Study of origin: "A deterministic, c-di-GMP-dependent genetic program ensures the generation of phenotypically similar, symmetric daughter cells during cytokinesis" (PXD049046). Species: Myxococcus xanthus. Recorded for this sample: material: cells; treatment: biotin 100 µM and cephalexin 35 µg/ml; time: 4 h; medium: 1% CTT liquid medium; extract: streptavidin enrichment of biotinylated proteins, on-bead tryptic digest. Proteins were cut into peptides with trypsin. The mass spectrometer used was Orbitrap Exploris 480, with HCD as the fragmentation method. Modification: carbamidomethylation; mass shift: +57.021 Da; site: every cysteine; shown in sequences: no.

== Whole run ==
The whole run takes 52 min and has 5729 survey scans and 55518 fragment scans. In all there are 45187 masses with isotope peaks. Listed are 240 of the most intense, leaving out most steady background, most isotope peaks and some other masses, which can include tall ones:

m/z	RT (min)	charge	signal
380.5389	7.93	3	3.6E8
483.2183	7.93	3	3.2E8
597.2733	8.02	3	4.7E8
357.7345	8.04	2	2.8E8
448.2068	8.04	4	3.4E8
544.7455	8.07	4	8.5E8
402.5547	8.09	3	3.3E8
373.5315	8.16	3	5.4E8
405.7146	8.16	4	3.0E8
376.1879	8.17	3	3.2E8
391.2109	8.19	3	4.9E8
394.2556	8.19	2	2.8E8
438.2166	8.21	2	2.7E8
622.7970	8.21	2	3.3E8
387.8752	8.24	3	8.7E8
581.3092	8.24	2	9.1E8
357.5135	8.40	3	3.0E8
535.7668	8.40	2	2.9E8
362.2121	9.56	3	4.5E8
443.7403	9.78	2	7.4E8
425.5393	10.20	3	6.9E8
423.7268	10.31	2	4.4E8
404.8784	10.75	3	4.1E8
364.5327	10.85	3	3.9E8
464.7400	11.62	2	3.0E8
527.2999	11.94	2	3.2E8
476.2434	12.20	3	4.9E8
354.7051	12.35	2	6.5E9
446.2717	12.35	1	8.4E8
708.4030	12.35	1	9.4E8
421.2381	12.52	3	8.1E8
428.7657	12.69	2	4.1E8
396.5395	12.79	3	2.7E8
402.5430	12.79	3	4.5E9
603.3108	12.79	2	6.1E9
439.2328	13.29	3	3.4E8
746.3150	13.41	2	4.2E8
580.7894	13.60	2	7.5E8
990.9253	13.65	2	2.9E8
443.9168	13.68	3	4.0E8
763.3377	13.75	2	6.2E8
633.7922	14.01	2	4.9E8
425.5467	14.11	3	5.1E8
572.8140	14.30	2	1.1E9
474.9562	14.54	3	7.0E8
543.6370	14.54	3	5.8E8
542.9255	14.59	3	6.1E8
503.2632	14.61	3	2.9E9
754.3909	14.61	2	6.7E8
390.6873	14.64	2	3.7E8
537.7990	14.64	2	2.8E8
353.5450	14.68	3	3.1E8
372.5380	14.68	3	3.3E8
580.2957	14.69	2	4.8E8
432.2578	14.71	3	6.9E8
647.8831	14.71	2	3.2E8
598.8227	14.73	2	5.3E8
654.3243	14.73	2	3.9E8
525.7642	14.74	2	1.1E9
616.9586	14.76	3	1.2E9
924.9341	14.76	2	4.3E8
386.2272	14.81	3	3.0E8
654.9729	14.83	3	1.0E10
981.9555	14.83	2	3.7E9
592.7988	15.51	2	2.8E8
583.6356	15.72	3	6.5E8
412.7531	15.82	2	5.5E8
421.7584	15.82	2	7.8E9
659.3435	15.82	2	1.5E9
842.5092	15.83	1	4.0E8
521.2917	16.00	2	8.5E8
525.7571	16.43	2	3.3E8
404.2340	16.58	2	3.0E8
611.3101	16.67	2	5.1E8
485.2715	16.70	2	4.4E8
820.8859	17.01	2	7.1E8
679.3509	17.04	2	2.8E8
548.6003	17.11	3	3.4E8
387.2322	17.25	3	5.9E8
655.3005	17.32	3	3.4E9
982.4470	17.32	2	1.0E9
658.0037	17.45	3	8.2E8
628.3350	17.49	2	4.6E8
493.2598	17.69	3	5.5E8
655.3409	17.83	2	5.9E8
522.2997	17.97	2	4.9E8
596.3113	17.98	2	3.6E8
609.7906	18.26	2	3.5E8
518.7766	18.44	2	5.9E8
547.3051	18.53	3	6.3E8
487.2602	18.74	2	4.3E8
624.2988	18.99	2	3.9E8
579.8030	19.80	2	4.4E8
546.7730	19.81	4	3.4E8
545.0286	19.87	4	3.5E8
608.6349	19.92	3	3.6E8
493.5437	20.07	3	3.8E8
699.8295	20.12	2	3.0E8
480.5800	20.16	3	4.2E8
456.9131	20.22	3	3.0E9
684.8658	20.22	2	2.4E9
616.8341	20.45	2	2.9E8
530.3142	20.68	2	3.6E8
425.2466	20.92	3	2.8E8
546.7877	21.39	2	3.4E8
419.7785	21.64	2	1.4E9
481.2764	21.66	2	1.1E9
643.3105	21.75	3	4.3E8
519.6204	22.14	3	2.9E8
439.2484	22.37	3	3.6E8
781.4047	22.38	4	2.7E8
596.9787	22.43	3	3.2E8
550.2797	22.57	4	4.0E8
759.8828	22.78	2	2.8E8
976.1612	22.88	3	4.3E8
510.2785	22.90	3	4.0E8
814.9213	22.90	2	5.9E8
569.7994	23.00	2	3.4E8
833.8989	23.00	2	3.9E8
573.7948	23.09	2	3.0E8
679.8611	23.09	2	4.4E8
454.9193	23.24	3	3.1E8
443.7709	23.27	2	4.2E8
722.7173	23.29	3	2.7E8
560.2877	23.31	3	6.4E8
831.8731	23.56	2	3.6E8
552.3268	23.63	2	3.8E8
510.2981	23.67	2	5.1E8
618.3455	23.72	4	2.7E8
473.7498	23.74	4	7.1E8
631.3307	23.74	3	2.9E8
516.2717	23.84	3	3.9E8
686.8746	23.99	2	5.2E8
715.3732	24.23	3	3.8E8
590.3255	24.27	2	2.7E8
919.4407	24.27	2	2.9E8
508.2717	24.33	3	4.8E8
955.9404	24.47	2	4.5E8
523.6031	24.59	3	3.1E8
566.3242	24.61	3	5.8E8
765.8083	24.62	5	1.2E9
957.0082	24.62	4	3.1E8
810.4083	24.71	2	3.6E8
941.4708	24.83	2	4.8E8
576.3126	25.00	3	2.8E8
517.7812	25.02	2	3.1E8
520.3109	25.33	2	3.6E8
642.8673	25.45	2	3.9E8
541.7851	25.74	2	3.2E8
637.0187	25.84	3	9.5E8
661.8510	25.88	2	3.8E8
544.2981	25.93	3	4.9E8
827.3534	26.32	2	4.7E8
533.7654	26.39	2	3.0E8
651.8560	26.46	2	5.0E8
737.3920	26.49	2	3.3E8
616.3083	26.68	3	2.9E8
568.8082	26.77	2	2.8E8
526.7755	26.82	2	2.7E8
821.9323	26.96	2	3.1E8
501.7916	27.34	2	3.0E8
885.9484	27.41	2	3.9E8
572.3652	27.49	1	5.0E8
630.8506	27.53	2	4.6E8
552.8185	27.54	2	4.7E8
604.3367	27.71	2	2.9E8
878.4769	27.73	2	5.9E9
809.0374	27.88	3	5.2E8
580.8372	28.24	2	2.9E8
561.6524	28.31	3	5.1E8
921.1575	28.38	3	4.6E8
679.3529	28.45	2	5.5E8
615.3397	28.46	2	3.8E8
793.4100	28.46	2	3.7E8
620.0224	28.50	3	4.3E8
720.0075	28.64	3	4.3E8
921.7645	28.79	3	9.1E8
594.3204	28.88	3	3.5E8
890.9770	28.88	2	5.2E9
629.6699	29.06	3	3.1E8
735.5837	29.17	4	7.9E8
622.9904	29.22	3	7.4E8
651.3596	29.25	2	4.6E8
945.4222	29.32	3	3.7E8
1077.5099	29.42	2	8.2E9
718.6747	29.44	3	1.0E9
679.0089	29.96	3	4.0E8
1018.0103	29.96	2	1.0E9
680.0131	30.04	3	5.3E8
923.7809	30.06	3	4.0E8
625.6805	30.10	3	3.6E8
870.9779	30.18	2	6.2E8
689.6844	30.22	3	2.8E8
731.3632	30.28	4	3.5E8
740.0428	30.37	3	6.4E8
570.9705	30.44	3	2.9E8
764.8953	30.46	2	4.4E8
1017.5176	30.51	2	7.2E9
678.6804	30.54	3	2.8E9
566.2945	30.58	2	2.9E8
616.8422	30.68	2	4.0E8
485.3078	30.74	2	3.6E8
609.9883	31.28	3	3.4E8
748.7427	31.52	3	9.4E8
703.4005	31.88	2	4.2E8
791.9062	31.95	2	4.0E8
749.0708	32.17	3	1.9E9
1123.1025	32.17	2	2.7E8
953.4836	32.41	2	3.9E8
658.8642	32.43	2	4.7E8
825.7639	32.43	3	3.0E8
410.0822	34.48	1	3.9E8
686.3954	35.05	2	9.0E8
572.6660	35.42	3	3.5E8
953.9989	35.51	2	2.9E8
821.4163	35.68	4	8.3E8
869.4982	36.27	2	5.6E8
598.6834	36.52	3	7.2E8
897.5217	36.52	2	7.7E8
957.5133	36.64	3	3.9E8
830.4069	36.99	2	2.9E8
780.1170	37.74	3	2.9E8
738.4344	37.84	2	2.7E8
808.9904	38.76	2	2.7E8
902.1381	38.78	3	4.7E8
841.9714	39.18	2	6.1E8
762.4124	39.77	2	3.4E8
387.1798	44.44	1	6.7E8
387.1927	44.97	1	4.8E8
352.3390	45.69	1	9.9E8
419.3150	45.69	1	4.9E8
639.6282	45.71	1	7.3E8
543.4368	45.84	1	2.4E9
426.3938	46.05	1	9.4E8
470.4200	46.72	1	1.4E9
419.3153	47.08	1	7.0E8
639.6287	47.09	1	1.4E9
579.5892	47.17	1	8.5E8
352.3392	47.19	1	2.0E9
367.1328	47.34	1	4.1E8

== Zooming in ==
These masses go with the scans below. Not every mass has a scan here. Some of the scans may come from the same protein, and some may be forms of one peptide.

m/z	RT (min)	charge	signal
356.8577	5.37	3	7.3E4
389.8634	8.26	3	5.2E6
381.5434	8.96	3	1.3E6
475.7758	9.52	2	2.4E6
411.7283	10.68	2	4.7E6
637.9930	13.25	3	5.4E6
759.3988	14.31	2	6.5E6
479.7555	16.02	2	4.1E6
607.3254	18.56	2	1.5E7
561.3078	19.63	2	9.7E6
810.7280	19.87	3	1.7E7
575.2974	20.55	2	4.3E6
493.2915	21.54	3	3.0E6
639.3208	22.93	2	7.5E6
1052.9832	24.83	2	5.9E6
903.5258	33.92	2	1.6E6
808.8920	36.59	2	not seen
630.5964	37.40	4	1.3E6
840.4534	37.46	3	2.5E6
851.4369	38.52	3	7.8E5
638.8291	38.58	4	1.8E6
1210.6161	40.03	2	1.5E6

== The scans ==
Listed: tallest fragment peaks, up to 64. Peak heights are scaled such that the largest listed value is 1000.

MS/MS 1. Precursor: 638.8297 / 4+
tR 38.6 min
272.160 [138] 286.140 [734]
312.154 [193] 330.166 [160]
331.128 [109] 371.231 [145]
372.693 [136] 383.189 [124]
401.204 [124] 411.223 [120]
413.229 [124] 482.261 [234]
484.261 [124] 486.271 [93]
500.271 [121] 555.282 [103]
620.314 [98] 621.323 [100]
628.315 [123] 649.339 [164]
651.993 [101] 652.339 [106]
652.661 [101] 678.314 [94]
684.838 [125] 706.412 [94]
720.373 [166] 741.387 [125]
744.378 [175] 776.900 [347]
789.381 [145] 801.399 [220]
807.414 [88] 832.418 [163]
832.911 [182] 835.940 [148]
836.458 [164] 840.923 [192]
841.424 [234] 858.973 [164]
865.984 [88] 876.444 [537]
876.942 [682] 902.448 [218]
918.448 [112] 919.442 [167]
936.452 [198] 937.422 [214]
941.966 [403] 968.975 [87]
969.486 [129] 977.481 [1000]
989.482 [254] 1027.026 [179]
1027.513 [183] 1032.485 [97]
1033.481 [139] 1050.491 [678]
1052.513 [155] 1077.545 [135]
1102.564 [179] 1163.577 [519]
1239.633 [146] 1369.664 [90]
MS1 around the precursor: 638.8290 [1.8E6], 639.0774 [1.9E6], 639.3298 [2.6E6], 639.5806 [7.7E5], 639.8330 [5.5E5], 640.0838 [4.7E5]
Top hit: VADLTVAMAQALEHLSTGPYAHTR
Certainty: 99%
Fragment annotation: y3 (413.229); y4 (484.261); y6 (744.378); y6++ (372.693); y7 (801.399); y7++ (401.204); y8 (902.448); y9 (989.482); y10 (1102.564); y11 (1239.633); y11++ (620.314); y12++ (684.838); y13++ (741.387); y14++ (776.900); y15++ (840.923); y17++ (941.966); y17+++ (628.315); y18++ (977.481); y18+++ (651.993); y19++ (1027.026); y20++ (1077.545); b3 (286.140); b5 (500.271); b17++ (876.444); y15-NH3++ (832.418); y18-NH3++ (968.975); b5-H2O (482.261); internal TVA (272.160); internal DLT-H2O (312.154); internal DLT (330.166); y15++ isotope (841.424); b17++ isotope (876.942)

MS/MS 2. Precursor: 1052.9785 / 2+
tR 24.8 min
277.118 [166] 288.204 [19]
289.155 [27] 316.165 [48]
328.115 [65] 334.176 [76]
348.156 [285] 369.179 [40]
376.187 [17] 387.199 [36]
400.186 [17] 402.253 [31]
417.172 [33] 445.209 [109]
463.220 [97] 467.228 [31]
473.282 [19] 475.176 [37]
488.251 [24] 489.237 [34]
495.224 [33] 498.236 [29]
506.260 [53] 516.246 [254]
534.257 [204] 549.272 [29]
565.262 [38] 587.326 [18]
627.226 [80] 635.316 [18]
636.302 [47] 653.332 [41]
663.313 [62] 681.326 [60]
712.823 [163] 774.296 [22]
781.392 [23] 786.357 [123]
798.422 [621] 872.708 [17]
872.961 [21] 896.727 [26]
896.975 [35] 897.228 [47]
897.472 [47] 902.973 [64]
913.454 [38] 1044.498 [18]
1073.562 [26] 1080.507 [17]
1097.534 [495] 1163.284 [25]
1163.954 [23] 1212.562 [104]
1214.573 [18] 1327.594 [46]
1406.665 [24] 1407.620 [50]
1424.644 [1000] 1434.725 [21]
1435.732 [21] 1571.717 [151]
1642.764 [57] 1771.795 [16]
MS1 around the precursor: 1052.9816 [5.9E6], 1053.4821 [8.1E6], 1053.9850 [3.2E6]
Top hit: SVFEAFPDDPSDPNNANLR
Certainty: 99%
Fragment annotation: y2 (288.204); y3 (402.253); y4 (473.282); y5 (587.326); y7 (798.422); y8 (913.454); y10 (1097.534); y10++ (549.272); y11 (1212.562); y12 (1327.594); y13 (1424.644); y13++ (712.823); y14 (1571.717); y14++ (786.357); y15 (1642.764); y16 (1771.795); b3 (334.176); b4 (463.220); b5 (534.257); b6 (681.326); y7-NH3 (781.392); y10-NH3 (1080.507); y13-NH3 (1407.620); b3-H2O (316.165); b4-H2O (445.209); b5-H2O (516.246); b6-H2O (663.313); a5 (506.260); a6 (653.332); internal FE (277.118); internal PDD (328.115); internal FEA (348.156); internal VFE (376.187); internal FEAF (495.224); internal PDDPSD (627.226)

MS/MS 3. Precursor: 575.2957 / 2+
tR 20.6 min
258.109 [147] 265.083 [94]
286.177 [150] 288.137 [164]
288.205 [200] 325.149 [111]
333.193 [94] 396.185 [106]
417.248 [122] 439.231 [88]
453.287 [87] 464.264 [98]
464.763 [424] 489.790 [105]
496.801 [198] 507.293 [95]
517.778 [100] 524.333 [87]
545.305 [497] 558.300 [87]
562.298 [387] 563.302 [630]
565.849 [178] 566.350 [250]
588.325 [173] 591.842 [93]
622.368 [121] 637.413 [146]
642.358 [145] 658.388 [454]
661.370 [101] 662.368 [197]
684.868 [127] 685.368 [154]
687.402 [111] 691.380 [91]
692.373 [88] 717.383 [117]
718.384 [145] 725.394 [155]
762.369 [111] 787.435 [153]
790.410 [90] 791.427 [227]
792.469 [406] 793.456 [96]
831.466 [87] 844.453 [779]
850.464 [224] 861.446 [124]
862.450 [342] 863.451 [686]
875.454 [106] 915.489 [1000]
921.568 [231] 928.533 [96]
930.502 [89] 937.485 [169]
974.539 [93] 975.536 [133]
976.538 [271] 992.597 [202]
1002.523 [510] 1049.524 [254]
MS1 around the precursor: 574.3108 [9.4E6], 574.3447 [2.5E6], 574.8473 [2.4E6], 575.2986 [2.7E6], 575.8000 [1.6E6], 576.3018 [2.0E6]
Top hit: FSAGEIQELR
Certainty: 99%
Fragment annotation: y2 (288.205); y3 (417.248); y4 (545.305); y5 (658.388); y6 (787.435); y7 (844.453); y8 (915.489); y9 (1002.523); b3-H2O (288.137); internal AGE (258.109)
Probably co-isolated: TAIAEVPFGGGK, 2+, precursor 573.81. Ions: b3 (286.177); y6 (562.298); y7 (661.370); y8 (790.410); y9 (861.446)

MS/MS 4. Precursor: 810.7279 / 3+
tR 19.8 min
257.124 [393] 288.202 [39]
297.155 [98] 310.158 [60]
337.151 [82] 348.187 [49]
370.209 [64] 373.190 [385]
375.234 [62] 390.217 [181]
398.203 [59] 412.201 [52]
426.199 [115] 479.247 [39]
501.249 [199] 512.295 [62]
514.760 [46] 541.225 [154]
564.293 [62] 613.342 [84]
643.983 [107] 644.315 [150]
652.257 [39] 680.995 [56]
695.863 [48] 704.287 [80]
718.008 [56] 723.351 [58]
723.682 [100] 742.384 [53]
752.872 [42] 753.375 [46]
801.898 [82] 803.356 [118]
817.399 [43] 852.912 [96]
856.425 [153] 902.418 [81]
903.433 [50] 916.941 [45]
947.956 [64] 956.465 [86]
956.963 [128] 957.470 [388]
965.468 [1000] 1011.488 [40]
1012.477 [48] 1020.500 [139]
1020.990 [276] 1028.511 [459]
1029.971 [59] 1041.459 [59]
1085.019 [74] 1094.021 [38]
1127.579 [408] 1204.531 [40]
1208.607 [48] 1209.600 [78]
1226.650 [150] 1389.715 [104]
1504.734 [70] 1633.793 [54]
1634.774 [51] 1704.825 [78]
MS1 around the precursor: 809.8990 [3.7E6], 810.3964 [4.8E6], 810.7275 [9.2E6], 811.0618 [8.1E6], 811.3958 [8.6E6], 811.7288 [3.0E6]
Top hit: MLQQPQAEDYVVATNETHTVR
Certainty: 99%
Fragment annotation: y3 (375.234); y4 (512.295); y5 (613.342); y6 (742.384); y7 (856.425); y8 (957.470); y9 (1028.511); y9++ (514.760); y10 (1127.579); y10++ (564.293); y11 (1226.650); y12 (1389.715); y13 (1504.734); y13++ (752.872); y14 (1633.793); y14++ (817.399); y15 (1704.825); y15++ (852.912); y16++ (916.941); y17++ (965.468); b3 (373.190); b4 (501.249); b9 (1041.459); b10 (1204.531); y9-NH3 (1011.488); y17-H2O++ (956.465); y17-NH3++ (956.963); y18-H2O++ (1020.500); y18-NH3++ (1020.990); y19-NH3++ (1085.019); internal QQ (257.124); internal PQA (297.155); internal LQQ (370.209); internal PQAE (426.199); internal PQAED (541.225); internal PQAEDY (704.287); y13++ isotope (753.375)

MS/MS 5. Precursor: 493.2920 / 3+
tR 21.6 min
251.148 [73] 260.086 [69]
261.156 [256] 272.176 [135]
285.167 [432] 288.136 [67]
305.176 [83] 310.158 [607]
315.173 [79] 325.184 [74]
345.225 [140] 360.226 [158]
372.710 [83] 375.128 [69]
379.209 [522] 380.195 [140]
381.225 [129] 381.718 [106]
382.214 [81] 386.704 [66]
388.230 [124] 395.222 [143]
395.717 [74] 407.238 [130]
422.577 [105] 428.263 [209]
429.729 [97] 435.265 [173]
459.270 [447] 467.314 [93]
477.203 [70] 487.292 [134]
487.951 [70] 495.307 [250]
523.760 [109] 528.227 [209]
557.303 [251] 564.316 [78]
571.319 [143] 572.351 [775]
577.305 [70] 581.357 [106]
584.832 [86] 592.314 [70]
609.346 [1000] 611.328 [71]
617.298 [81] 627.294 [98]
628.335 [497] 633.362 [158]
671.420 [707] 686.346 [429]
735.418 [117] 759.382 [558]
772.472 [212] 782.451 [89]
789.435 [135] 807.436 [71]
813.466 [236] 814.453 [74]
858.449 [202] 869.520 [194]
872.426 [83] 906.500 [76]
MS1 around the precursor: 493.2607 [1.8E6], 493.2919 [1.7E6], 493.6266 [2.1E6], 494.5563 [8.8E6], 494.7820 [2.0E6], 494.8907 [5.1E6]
Top hit: RQPLNPTVINLGR
Certainty: 99%
Fragment annotation: y3 (345.225); y4 (459.270); y5 (572.351); y6 (671.420); y7 (772.472); y8 (869.520); y8++ (435.265); b2 (285.167); b3 (382.214); b4 (495.307); b5 (609.346); b5++ (305.176); b7 (807.436); b8 (906.500); b5-NH3 (592.314); b7-H2O (789.435); b7-H2O++ (395.222); b7-NH3++ (395.717); parent-H2O+++ (487.292); internal PLN (325.184)

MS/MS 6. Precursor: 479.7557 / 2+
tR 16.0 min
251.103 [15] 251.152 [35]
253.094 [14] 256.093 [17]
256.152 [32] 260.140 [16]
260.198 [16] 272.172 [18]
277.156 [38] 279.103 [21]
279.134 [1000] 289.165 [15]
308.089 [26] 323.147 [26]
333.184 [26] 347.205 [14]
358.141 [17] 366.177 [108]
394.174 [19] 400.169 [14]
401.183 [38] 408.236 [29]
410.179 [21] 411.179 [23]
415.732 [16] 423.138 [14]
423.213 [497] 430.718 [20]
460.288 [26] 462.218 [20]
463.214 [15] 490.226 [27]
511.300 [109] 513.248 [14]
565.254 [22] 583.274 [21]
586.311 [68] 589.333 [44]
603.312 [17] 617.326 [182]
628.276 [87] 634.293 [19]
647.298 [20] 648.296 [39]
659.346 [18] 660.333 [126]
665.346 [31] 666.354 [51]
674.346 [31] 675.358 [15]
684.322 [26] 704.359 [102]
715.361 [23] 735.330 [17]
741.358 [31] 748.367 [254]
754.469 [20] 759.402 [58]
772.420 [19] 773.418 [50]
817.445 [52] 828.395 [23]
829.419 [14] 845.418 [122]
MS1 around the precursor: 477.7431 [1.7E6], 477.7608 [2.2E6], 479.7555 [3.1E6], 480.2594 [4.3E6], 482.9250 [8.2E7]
Top hit: LPMGNLDAK
Certainty: 99%
Fragment annotation: y6 (617.326); y7 (748.367); y8 (845.418); y8++ (423.213); b5 (513.248); b7 (741.358); y7-NH3++ (366.177); y8-NH3 (828.395); internal PMGNLD (628.276)

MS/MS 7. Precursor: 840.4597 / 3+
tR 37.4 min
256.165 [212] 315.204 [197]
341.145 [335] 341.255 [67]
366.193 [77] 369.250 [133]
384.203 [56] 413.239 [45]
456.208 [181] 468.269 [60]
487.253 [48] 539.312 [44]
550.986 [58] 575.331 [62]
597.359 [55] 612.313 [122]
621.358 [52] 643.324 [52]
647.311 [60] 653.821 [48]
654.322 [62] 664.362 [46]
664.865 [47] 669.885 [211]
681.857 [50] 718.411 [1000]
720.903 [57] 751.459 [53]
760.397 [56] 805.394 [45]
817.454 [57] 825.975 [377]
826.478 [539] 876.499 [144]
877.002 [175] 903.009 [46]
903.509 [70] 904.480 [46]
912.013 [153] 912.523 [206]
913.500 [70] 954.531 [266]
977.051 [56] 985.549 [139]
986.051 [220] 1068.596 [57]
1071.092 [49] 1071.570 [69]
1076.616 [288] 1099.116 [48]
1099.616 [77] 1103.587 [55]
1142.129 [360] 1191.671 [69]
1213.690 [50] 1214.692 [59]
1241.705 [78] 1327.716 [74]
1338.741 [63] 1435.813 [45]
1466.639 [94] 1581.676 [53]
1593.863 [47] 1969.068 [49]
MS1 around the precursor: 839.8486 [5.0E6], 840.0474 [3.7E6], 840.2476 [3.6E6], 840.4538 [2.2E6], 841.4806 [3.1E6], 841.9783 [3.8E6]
Top hit: HVFIDPAFVRPAEVDLLIGDPAK
Certainty: 90%
Fragment annotation: y3 (315.204); y5 (487.253); y18++ (954.531); y20++ (1068.596); y21++ (1142.129); y22++ (1191.671); b3 (384.203); b5 (612.313); b3-H2O (366.193)
Probably co-isolated: LKM[Oxidation]EELTGGTFTISSLGQSGGLFATPIINHPEVGILGVHR, 5+, precursor 839.45. Ions: y4 (468.269); b5 (647.311); y7 (751.459); b6 (760.397); y11 (1213.690)

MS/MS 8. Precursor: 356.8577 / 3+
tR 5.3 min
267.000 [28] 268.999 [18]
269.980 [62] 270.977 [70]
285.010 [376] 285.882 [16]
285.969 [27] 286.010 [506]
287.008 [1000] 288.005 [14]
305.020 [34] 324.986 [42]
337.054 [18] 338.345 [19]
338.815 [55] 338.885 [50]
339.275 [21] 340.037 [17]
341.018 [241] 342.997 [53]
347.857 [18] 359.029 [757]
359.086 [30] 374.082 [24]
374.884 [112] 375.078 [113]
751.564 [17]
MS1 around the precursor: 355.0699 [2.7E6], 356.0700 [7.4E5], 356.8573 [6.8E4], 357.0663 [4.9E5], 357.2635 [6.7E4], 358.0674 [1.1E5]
Top hit: no reliable match

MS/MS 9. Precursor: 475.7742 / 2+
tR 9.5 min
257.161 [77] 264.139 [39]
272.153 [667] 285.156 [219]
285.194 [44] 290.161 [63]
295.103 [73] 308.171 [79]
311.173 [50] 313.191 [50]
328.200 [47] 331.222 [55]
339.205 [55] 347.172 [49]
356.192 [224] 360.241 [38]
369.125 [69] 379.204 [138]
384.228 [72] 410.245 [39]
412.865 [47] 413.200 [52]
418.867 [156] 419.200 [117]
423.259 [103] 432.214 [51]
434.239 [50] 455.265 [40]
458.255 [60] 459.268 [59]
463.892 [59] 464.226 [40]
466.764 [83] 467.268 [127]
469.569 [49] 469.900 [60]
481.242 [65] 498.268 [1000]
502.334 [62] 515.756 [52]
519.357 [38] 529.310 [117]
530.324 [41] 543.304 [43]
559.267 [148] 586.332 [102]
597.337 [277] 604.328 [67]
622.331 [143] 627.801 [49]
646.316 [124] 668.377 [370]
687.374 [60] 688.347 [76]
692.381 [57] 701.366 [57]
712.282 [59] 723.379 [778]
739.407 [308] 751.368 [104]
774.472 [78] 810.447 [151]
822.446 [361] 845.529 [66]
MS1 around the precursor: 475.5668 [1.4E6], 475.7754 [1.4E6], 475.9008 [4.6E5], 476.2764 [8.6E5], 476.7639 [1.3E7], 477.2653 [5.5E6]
Top hit: KVTYNVAR
Certainty: 95%
Fragment annotation: y4 (459.268); y5 (622.331); y6 (723.379); y7 (822.446); y3-NH3 (328.200); b6-H2O (687.374); parent-H2O++ (466.764); parent-NH3++ (467.268)
Probably co-isolated: AAAAAVPPER, 2+, precursor 476.76. Ions: b4 (285.156); b5 (356.192); b6 (455.265); y4 (498.268); y5 (597.337); y6 (668.377); y7 (739.407); y8 (810.447)

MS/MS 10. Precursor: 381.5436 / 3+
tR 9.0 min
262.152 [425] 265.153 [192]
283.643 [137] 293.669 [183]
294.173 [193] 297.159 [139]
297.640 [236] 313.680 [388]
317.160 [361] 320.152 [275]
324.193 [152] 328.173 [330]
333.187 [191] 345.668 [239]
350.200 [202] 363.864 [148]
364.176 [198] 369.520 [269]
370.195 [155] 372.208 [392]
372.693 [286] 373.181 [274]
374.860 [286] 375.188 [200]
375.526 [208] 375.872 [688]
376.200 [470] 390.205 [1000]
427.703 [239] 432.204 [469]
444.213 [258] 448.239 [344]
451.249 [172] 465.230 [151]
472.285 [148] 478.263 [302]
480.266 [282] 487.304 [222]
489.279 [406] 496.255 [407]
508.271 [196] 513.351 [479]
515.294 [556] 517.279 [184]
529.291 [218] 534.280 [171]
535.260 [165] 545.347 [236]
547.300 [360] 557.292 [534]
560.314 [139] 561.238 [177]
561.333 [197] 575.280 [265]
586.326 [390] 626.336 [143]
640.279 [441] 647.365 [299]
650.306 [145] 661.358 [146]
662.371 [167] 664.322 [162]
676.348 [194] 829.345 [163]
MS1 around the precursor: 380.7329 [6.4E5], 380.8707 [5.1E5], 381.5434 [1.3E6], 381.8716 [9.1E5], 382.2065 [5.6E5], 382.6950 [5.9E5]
Top hit: AEKDIPVQSR
Certainty: 99%
Fragment annotation: y2 (262.152); y3 (390.205); y4 (489.279); y5 (586.326); y5++ (293.669); b4 (444.213); b5 (557.292); y3-NH3 (373.181); parent-NH3+++ (375.872)

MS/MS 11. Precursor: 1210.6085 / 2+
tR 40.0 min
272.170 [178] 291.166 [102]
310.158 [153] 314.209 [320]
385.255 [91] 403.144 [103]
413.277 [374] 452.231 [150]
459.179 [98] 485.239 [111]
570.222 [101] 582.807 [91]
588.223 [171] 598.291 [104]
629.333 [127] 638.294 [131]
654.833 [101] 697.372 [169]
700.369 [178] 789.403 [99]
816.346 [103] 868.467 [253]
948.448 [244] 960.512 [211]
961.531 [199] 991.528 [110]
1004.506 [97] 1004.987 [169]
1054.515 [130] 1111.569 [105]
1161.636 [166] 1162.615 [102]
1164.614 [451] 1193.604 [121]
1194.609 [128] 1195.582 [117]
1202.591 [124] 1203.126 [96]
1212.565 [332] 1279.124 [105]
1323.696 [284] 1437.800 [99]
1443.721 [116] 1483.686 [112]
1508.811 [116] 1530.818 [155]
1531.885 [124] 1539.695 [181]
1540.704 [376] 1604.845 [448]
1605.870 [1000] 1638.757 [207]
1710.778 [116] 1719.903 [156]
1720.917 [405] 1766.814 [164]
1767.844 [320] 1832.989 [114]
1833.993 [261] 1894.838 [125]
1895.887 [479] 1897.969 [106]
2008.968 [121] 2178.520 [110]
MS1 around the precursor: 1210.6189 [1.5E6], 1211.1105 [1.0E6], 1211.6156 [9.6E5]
Top hit: ESDAGQLDPALYTVFIEADIPR
Certainty: 90%
Fragment annotation: y2 (272.170); y3 (385.255); y6 (700.369); y8 (960.512); y11 (1323.696); y14 (1604.845); y15 (1719.903); y16 (1832.989); b4 (403.144); b6 (588.223); b8 (816.346); b6-H2O (570.222)

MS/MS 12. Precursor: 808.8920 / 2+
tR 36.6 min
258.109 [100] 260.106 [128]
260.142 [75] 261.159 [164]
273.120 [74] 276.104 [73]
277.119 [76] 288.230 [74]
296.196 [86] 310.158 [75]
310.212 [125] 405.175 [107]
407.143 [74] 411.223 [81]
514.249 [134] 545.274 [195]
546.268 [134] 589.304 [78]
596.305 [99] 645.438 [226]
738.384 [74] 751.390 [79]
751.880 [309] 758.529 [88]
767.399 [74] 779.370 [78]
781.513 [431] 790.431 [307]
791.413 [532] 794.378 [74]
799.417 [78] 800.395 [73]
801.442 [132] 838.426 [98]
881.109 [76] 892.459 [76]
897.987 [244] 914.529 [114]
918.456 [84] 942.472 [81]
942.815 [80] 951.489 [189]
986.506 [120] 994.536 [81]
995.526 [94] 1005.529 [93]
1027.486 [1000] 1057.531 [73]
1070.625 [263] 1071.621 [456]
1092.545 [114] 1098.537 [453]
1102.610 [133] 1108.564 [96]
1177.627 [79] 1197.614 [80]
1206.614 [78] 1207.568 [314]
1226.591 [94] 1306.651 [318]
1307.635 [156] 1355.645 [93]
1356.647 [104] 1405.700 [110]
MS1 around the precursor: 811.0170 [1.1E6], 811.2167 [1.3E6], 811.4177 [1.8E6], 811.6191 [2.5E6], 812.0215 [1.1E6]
Top hit: LFEQAPGFMCFLR selected as M+1
Certainty: 70%
Could also be: something else 30%
Fragment annotation: y8 (1027.486); y8++ (514.249); y9 (1098.537); y10 (1226.591); y11 (1355.645); b2 (261.159); b5 (589.304); y11 isotope (1356.647)

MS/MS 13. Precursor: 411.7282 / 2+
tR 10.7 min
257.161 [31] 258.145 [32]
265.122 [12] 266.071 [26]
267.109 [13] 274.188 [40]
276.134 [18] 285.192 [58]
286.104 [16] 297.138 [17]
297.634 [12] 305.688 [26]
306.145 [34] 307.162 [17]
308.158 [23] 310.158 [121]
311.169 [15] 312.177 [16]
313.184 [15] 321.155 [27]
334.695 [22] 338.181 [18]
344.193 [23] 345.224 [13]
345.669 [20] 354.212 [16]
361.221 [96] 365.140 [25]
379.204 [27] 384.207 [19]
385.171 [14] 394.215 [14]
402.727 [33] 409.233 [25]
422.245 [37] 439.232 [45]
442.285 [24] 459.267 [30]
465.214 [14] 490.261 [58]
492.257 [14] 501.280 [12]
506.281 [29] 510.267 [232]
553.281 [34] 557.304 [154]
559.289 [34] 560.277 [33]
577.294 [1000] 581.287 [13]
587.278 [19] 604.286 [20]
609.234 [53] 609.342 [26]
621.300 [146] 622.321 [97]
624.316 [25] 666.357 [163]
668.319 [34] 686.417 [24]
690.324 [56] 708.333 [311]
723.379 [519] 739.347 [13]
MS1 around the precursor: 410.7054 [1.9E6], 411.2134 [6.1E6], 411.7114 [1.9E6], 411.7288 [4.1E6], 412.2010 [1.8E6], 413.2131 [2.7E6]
Top hit: VTYNVAR
Certainty: 75%
Could also be: something else 25%
Fragment annotation: y3 (345.224); y4 (459.267); y6 (723.379); b5 (577.294); b5-H2O (559.289); b5-NH3 (560.277)

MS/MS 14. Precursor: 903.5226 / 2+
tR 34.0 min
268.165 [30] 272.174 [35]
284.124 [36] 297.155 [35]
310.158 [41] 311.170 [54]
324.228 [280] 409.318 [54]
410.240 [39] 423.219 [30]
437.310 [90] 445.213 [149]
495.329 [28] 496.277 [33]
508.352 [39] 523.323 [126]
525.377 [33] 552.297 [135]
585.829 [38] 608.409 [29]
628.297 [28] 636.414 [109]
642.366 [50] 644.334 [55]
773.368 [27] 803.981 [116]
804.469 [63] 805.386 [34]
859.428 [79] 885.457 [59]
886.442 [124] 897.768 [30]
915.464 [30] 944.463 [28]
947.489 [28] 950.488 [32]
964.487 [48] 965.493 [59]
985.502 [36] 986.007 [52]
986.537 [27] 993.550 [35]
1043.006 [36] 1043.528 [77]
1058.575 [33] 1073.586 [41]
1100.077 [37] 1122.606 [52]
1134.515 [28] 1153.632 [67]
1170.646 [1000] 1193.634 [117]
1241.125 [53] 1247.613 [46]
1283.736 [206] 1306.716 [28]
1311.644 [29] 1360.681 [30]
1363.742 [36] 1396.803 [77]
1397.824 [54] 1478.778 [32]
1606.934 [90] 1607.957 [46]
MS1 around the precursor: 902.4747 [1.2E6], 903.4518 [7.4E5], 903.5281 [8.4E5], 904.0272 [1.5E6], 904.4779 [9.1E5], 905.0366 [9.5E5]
Top hit: AQPLLLPGEIQSLSIAR
Certainty: 90%
Fragment annotation: y10 (1073.586); y11 (1170.646); y11++ (585.829); y12 (1283.736); y12++ (642.366); y13 (1396.803); y15 (1606.934); y15++ (803.981); b3 (297.155); b4 (410.240); b5 (523.323); b6 (636.414); y11-NH3 (1153.632); a5 (495.329); a6 (608.409); internal LPG (268.165); internal PGE (284.124); internal PLL (324.228); internal PLLL (437.310)
Probably co-isolated: AGSLDGLAESGTVLLFEK, 2+, precursor 903.98. Ions: y10 (1122.606); y11 (1193.634); y12 (1306.716); y13 (1363.742); y14 (1478.778)

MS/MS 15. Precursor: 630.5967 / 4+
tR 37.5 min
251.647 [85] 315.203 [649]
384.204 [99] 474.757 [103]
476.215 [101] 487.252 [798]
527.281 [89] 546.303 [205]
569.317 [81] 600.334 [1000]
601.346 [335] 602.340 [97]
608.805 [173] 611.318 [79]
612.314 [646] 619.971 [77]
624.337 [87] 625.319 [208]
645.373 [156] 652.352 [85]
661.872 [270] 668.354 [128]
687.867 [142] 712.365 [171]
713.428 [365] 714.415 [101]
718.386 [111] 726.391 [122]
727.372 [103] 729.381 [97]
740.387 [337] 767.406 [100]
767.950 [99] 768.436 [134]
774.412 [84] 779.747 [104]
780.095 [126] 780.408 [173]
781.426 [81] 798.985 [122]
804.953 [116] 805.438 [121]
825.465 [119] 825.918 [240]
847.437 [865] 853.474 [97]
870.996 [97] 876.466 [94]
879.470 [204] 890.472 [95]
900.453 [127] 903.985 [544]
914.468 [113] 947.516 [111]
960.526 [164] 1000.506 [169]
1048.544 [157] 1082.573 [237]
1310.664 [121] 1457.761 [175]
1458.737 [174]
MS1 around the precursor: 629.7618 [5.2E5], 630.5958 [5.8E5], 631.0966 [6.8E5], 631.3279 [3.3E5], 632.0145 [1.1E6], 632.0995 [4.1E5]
Same neutral mass as scan 7, at another charge and at about the same time. Shared peaks include that scan's b3, b5, y3 and y5.
Top hit: HVFIDPAFVRPAEVDLLIGDPAK
Certainty: 90%
Fragment annotation: y3 (315.203); y5 (487.252); y6 (600.334); y7 (713.428); b3 (384.204); b5 (612.314); b7 (780.408); b13++ (740.387); b15++ (847.437); b16++ (903.985); b17++ (960.526); b14-NH3++ (781.426); internal PAEVDL (625.319)

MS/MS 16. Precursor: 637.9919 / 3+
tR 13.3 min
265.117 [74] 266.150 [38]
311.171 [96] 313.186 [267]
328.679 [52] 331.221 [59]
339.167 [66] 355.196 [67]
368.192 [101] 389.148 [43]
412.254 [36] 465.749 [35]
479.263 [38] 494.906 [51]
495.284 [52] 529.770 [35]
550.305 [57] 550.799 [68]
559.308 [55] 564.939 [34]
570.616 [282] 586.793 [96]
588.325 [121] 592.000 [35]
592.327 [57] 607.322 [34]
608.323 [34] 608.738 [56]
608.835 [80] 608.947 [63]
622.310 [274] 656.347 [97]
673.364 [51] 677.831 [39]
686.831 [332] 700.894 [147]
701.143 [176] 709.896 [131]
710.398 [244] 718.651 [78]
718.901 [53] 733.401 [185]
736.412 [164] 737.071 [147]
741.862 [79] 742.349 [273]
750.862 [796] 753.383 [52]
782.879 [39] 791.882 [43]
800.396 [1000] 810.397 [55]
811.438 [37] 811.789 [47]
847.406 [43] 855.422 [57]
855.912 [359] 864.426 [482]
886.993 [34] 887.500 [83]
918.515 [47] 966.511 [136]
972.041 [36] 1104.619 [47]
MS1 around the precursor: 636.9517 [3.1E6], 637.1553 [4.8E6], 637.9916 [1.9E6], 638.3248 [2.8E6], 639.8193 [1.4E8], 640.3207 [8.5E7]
Top hit: ALQVQEANQNLDQERR
Certainty: 99%
Fragment annotation: y2 (331.221); y4 (588.325); y8++ (529.770); y9++ (586.793); y10++ (622.310); y11++ (686.831); y12++ (750.862); y13++ (800.396); y14++ (864.426); b3 (313.186); b4 (412.254); y11-H2O++ (677.831); y12-H2O++ (741.862); y12-NH3++ (742.349); y13-NH3++ (791.882); y14-H2O++ (855.422); y14-NH3++ (855.912)

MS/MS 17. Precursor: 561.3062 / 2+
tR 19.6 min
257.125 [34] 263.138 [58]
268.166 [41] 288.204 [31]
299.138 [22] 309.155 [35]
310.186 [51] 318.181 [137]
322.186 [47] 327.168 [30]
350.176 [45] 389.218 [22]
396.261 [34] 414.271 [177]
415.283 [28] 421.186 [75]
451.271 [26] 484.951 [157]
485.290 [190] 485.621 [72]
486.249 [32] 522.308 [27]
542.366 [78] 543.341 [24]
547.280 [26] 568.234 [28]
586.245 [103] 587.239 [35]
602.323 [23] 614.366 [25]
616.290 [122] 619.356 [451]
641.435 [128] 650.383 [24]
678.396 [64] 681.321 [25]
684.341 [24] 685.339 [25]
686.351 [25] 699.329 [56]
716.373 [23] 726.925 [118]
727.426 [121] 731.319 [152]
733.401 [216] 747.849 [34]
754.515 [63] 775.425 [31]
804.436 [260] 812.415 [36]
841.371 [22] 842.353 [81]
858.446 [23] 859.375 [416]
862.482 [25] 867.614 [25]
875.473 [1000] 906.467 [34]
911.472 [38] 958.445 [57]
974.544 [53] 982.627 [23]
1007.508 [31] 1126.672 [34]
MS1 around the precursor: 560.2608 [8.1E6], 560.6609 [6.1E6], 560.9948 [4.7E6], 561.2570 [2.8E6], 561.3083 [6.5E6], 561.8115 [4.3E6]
Top hit: FVAANPAYLR
Certainty: 99%
Fragment annotation: y2 (288.204); y3 (451.271); y4 (522.308); y5 (619.356); y5++ (310.186); y6 (733.401); y7 (804.436); y8 (875.473); y9 (974.544); b3 (318.181); b4 (389.218); y5-NH3 (602.323); y6-NH3 (716.373); y8-NH3 (858.446); internal AAN (257.125)
Probably co-isolated: YVQDMYFR, 2+, precursor 561.26. Ions: b2 (263.138); y2 (322.186); y4 (616.290); y5 (731.319); y6 (859.375); y7 (958.445)

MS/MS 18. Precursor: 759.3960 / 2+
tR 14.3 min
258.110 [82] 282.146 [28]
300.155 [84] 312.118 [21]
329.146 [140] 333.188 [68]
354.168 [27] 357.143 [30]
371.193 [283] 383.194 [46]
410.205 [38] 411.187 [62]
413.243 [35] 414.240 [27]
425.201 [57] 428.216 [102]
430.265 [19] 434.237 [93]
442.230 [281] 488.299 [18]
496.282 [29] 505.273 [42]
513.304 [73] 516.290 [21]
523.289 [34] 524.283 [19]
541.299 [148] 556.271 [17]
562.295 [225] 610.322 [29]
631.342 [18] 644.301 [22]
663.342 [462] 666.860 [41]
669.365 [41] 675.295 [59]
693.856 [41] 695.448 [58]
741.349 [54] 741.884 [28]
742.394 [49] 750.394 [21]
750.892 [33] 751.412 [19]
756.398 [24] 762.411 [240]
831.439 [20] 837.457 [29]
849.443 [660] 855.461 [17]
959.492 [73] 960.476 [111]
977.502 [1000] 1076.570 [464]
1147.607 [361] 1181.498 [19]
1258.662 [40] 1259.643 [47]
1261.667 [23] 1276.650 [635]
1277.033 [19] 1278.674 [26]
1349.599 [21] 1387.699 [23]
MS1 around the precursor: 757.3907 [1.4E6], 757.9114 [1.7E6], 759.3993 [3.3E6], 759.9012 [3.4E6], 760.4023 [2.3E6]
Top hit: LQEAVQSVTGATGTR
Certainty: 99%
Fragment annotation: y3 (333.188); y4 (434.237); y5 (505.273); y6 (562.295); y7 (663.342); y8 (762.411); y9 (849.443); y10 (977.502); y11 (1076.570); y12 (1147.607); y13 (1276.650); b3 (371.193); b4 (442.230); b5 (541.299); b8 (855.461); y9-H2O (831.439); y10-H2O (959.492); y10-NH3 (960.476); y14-H2O++ (693.856); b3-NH3 (354.168); b4-NH3 (425.201); b5-H2O (523.289); a5 (513.304); parent-H2O++ (750.394); parent-NH3++ (750.892); internal QE (258.110); internal EAV-H2O (282.146); internal EAV (300.155); internal QEA (329.146); internal QEAV (428.216)

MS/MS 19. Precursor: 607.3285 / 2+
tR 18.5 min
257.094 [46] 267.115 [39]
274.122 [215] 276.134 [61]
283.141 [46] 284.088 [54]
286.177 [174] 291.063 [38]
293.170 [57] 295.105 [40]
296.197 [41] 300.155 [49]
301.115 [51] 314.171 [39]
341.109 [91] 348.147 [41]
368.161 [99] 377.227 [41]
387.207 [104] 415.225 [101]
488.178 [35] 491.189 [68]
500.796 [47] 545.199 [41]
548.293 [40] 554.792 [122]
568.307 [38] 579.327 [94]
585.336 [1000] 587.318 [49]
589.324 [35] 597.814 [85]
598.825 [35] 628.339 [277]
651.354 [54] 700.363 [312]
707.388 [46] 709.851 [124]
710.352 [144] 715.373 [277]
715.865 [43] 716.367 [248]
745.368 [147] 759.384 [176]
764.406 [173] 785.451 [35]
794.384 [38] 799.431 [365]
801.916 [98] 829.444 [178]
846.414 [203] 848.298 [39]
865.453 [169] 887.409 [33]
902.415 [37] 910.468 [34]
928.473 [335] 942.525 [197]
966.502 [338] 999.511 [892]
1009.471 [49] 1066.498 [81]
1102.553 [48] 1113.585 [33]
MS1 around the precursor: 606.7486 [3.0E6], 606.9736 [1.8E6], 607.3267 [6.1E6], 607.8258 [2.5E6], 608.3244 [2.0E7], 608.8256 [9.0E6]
Top hit: VFTTGQTFVGR selected as M+1
Certainty: 85%
Could also be: something else 15%
Fragment annotation: y5 (579.327); y6 (707.388); y7 (764.406); y8 (865.453); y9 (966.502); y10 (1113.585); parent-H2O++ (597.814)
Probably co-isolated: TLAEVDPEIAR, 2+, precursor 607.32. Ions: b3 (286.177); y5 (585.336); y6 (700.363); y7 (799.431); y8 (928.473); y9 (999.511)

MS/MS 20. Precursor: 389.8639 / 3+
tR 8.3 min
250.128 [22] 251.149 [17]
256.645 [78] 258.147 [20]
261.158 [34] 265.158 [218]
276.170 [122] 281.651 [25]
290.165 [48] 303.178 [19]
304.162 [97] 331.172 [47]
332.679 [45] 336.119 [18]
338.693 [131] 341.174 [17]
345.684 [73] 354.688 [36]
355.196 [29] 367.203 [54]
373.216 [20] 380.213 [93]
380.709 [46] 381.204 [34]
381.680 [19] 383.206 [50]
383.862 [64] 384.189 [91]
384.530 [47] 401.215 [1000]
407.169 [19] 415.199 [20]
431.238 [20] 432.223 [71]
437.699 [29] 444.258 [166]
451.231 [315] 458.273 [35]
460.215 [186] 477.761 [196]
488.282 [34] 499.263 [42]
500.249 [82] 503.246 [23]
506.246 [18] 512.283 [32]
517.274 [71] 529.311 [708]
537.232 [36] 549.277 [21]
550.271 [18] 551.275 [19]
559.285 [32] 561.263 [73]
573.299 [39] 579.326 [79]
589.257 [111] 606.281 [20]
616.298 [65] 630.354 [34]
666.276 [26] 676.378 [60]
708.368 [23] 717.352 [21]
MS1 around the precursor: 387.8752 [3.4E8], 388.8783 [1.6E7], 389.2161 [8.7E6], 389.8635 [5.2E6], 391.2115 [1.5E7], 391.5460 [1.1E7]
Top hit: RSSEEKFER
Certainty: 99%
Fragment annotation: y2 (304.162); y3 (451.231); y4 (579.326); y4++ (290.165); y5 (708.368); y5++ (354.688); y8++ (506.246); b3 (331.172); b4 (460.215); b5 (589.257); b6 (717.352); y4-NH3++ (281.651); y5-H2O++ (345.684); a3 (303.178); a4 (432.223); a5 (561.263); parent-H2O+++ (383.862); parent-NH3+++ (384.189)

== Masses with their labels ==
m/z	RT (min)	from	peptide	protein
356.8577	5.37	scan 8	unassigned	-
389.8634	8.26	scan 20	RSSEEKFER	gmd
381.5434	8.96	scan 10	AEKDIPVQSR	GAF domain-containing protein (A0A7Y4IEJ8)
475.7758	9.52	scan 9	KVTYNVAR	gmd
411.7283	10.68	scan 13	VTYNVAR (uncertain)	gmd, if the peptide is right
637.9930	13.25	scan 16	ALQVQEANQNLDQERR	histidine kinase (Q1D5L4)
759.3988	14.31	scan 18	LQEAVQSVTGATGTR	histidine kinase (Q1D5L4)
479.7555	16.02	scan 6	LPMGNLDAK	gmd
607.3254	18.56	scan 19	VFTTGQTFVGR selected as M+1	histidine kinase (Q1D5L4)
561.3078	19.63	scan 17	FVAANPAYLR	histidine kinase (Q1D5L4)
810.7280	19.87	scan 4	MLQQPQAEDYVVATNETHTVR	gmd
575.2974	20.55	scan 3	FSAGEIQELR	GAF domain-containing protein (A0A7Y4IEJ8)
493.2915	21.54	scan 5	RQPLNPTVINLGR	histidine kinase (Q1D5L4)
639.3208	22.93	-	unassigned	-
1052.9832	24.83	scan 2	SVFEAFPDDPSDPNNANLR	histidine kinase (Q1D5L4)
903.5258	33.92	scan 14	AQPLLLPGEIQSLSIAR	GAF domain-containing protein (A0A7Y4IEJ8)
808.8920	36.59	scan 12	LFEQAPGFMCFLR selected as M+1 (uncertain)	histidine kinase (Q1D5L4), if the peptide is right
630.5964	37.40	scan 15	HVFIDPAFVRPAEVDLLIGDPAK	gmd
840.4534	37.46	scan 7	HVFIDPAFVRPAEVDLLIGDPAK	gmd
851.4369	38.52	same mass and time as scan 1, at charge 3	VADLTVAMAQALEHLSTGPYAHTR	GAF domain-containing protein (A0A7Y4IEJ8)
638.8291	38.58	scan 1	VADLTVAMAQALEHLSTGPYAHTR	GAF domain-containing protein (A0A7Y4IEJ8)
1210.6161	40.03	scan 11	ESDAGQLDPALYTVFIEADIPR	GAF domain-containing protein (A0A7Y4IEJ8)

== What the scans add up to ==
- Scans 1, 3, 10, 11 and 14: 5 peptides of GAF domain-containing protein (HNV28_04635, A0A7Y4IEJ8). These scans cover residues 207-240, 360-376, 429-438 and 472-493 of its 500 residues.
- Scans 2, 5, 16, 17, 18 and 19: 6 peptides of histidine kinase (MXAN_3879, Q1D5L4). These scans cover residues 28-37, 50-68, 138-152, 167-182, 245-255 and 411-423 of its 862 residues. Scan 12 may belong here too.
- Scans 4, 6, 7, 9, 15 and 20: 5 peptides of GDP-mannose 4,6-dehydratase (gmd, A0A4Y6CHP8). These scans cover residues 36-44, 192-199, 208-216, 232-252 and 269-291 of its 324 residues. Scan 13 may belong here too.